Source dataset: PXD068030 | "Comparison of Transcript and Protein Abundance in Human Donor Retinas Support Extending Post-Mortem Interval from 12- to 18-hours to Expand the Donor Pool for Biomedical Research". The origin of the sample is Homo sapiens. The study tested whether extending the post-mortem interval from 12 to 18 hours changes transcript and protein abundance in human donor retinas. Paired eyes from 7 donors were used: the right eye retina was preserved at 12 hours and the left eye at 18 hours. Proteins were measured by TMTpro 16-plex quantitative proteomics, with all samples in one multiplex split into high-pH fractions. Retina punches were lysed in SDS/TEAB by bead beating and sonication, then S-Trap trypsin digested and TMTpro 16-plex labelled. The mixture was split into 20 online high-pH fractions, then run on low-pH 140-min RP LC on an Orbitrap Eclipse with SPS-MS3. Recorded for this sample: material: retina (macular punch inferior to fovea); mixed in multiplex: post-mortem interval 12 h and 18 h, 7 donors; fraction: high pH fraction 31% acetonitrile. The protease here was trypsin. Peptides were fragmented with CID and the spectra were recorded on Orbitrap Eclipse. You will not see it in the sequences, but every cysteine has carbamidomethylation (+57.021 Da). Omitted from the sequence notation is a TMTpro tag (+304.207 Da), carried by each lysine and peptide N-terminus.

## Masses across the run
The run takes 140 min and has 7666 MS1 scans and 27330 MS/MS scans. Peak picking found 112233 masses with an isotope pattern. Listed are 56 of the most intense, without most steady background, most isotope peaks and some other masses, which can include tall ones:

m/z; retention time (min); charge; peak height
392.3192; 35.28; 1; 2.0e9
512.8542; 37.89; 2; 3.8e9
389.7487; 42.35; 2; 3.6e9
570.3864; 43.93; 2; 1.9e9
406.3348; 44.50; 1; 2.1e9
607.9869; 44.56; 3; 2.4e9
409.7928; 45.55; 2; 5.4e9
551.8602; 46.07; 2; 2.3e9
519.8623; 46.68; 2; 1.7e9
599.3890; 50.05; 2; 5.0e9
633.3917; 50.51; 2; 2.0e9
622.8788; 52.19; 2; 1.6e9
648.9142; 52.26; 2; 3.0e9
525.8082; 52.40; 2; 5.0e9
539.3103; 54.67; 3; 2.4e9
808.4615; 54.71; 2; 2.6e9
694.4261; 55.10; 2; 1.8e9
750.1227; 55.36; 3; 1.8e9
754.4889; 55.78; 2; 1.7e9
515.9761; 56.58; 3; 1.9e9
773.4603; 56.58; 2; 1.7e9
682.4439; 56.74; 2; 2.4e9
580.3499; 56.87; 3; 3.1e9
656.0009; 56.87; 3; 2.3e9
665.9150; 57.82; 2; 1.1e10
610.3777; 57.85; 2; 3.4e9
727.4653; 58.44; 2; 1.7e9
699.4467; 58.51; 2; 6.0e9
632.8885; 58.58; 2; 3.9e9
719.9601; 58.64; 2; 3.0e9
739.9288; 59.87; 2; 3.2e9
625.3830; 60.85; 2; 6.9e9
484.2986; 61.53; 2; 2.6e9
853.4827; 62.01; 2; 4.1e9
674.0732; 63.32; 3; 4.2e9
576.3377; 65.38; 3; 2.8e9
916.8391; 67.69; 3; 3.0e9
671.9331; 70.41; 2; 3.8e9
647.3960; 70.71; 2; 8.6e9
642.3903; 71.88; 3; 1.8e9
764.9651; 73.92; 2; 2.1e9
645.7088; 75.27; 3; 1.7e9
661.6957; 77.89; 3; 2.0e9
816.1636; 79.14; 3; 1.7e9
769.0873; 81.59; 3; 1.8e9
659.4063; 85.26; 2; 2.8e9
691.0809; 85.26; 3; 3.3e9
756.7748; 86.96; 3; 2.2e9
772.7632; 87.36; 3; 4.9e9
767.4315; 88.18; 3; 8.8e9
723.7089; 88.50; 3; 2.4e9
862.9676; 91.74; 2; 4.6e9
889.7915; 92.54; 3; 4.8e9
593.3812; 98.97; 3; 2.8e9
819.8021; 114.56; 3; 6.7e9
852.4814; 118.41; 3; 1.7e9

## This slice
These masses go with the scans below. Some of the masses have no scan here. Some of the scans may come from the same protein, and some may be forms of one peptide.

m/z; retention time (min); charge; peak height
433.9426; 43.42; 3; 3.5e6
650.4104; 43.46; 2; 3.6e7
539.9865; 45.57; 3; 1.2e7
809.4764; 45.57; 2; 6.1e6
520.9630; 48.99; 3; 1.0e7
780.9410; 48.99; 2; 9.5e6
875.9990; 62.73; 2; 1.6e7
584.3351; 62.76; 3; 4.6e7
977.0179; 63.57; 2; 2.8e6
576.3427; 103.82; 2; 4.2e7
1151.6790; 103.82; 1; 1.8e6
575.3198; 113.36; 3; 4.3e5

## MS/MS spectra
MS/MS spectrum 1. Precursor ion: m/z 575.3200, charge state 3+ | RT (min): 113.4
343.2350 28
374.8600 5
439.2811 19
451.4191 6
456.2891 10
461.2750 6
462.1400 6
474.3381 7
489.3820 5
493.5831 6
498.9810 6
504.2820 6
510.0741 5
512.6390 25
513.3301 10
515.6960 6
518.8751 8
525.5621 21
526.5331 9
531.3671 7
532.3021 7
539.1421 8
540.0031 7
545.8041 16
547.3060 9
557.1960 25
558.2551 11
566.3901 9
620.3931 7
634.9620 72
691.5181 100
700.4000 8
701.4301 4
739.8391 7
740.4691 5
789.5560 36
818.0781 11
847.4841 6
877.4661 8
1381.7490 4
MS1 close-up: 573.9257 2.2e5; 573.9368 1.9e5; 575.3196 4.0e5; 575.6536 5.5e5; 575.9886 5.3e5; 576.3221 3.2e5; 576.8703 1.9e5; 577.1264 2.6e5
Candidates:
* LAMQEFMILPVGA: 80%
* anything else: 20%
Peak assignments:
y5 456.2891
b3 620.3931
y7 700.4000
y8 847.4841
b5 877.4661
b9 1381.7490

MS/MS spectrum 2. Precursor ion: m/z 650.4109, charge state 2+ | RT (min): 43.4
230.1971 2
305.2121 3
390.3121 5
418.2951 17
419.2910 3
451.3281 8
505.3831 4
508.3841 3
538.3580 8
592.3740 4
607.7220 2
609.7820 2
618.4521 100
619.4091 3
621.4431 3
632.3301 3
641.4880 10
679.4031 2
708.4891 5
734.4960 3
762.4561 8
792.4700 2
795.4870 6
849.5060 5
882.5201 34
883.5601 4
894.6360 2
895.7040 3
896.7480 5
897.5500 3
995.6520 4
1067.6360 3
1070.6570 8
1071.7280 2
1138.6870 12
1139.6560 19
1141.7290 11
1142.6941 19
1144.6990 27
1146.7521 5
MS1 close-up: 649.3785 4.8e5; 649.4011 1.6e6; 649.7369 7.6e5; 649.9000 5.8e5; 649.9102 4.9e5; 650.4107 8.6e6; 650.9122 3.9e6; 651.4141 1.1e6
Candidates:
* ISSSLGK: 85%
* LSSSLGK: 15%
These differ only by I and L, which have the same mass.
Peak assignments for the first candidate:
tag ion 305.2121
a1 390.3121
b1 418.2951
b1 13C 419.2910
y1 451.3281
b3 592.3740
y3 621.4431
b4 679.4031
y4 708.4891
b5 792.4700
y5 795.4870
b6 849.5060
y6 882.5201

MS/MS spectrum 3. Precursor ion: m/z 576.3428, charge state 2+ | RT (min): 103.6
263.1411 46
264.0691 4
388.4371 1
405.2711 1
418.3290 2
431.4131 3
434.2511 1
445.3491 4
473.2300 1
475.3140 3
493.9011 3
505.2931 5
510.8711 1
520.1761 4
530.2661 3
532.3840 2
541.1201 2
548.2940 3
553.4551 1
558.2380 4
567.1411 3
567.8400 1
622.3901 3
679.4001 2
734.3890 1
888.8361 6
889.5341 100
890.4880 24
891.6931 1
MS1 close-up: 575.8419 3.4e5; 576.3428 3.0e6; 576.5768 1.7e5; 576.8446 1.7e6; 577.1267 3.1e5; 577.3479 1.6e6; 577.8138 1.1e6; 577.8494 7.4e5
Candidates:
* IGFGPIPF: 98%
Peak assignments:
y2 263.1411
b2 475.3140
precursor-NH3^2+ 567.8400
b3 622.3901
b4 679.4001
y7 734.3890
b6 889.5341

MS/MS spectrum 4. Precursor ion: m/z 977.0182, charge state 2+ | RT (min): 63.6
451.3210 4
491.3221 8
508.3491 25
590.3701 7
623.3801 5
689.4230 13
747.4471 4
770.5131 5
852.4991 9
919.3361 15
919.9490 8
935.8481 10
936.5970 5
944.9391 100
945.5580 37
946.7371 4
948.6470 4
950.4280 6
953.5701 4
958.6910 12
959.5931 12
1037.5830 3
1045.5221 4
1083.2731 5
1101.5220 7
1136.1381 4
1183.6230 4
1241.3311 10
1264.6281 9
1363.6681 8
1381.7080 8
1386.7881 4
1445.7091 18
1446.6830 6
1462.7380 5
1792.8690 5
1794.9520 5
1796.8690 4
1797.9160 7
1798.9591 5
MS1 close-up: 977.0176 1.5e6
Candidates:
* WVVYTTEM[Oxidation]N[Deamidated]GK: 99%
Peak assignments:
y1 451.3210
y2-NH3 491.3221
y2 508.3491
b2 590.3701
y3 623.3801
b3 689.4230
b4 852.4991
b5 953.5701
y7 1101.5220
b7 1183.6230
y8 1264.6281
y9 1363.6681
b9-CH4SO 1381.7080
b9 1445.7091
y10 1462.7380

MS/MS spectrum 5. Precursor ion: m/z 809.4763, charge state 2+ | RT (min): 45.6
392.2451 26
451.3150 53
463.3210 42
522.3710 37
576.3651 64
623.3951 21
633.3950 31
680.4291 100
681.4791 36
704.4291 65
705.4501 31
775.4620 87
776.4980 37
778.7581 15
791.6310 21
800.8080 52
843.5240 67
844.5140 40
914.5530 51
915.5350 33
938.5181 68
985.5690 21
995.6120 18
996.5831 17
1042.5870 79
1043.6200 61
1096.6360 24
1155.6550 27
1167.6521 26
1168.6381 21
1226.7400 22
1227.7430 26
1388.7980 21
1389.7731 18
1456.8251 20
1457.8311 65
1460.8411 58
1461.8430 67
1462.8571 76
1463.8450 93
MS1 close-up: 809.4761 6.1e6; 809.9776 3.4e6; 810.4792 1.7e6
Candidates:
* SALGAAYGTAK: 99%
Peak assignments:
b1 392.2451
y1 451.3150
y2 522.3710
b3 576.3651
y3 623.3951
b4 633.3950
y4 680.4291
b5 704.4291
b6 775.4620
y6 914.5530
b7 938.5181
y7 985.5690
y8 1042.5870
b9 1096.6360
y9 1155.6550
b10 1167.6521
b10 13C 1168.6381
y10 1226.7400
y10 13C 1227.7430

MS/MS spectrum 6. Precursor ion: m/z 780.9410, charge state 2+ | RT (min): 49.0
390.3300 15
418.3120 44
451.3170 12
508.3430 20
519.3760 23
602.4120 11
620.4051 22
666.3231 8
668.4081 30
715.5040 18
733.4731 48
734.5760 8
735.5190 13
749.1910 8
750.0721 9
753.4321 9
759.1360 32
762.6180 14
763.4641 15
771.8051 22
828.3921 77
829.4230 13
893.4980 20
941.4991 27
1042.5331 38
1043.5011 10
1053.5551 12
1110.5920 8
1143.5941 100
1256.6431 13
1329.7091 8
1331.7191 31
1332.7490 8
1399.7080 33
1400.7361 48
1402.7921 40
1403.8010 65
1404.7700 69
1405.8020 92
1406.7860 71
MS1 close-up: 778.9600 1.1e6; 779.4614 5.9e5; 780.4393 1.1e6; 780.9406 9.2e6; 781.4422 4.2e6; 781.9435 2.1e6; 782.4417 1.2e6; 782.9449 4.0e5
Candidates:
* LTTICCGK: 99%
Peak assignments:
b1 418.3120
y1 451.3170
y2 508.3430
b3 620.4051
b4 733.4731
y4 828.3921
b5 893.4980
y5 941.4991
y6 1042.5331
b6 1053.5551
b7 1110.5920
y7 1143.5941

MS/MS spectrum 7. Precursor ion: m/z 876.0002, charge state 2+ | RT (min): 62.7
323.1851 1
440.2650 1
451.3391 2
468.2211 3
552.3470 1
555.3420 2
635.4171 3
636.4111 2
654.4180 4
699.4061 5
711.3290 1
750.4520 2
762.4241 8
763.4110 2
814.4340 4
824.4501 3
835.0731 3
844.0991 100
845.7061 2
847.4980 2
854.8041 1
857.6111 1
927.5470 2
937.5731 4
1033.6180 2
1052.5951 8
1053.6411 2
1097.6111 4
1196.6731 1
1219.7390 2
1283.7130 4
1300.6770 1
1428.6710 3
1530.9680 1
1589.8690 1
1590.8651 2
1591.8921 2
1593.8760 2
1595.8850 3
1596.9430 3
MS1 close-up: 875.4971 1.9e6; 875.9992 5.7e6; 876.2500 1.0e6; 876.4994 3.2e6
Candidates:
* YSVGLLDM[Oxidation]TK: 99%
Peak assignments:
y3 699.4061
y4 814.4340
b6 937.5731
y7-CH4SO 1033.6180
b7 1052.5951
y7 1097.6111
y8 1196.6731
y9 1283.7130
b9 1300.6770

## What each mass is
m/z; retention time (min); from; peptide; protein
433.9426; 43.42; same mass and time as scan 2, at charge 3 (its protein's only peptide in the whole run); ISSSLGK; ASH1L (or a close relative) (rests on one peptide)
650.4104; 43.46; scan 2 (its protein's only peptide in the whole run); ISSSLGK; ASH1L (or a close relative) (rests on one peptide)
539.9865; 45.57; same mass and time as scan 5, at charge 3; SALGAAYGTAK; ATP6V0C
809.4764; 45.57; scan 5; SALGAAYGTAK; ATP6V0C
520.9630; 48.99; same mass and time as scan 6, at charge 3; LTTICCGK; RHO
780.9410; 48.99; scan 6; LTTICCGK; RHO
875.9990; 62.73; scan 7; YSVGLLDM[Oxidation]TK; PDE6B (or a close relative)
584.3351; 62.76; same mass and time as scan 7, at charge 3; YSVGLLDM[Oxidation]TK; PDE6B (or a close relative)
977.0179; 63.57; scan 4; WVVYTTEM[Oxidation]N[Deamidated]GK; NDUFA12
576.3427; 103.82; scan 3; IGFGPIPF; NEFH
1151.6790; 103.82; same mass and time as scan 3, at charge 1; IGFGPIPF; NEFH
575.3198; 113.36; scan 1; LAMQEFMILPVGA (uncertain); ENO1 (or a close relative), if the peptide is right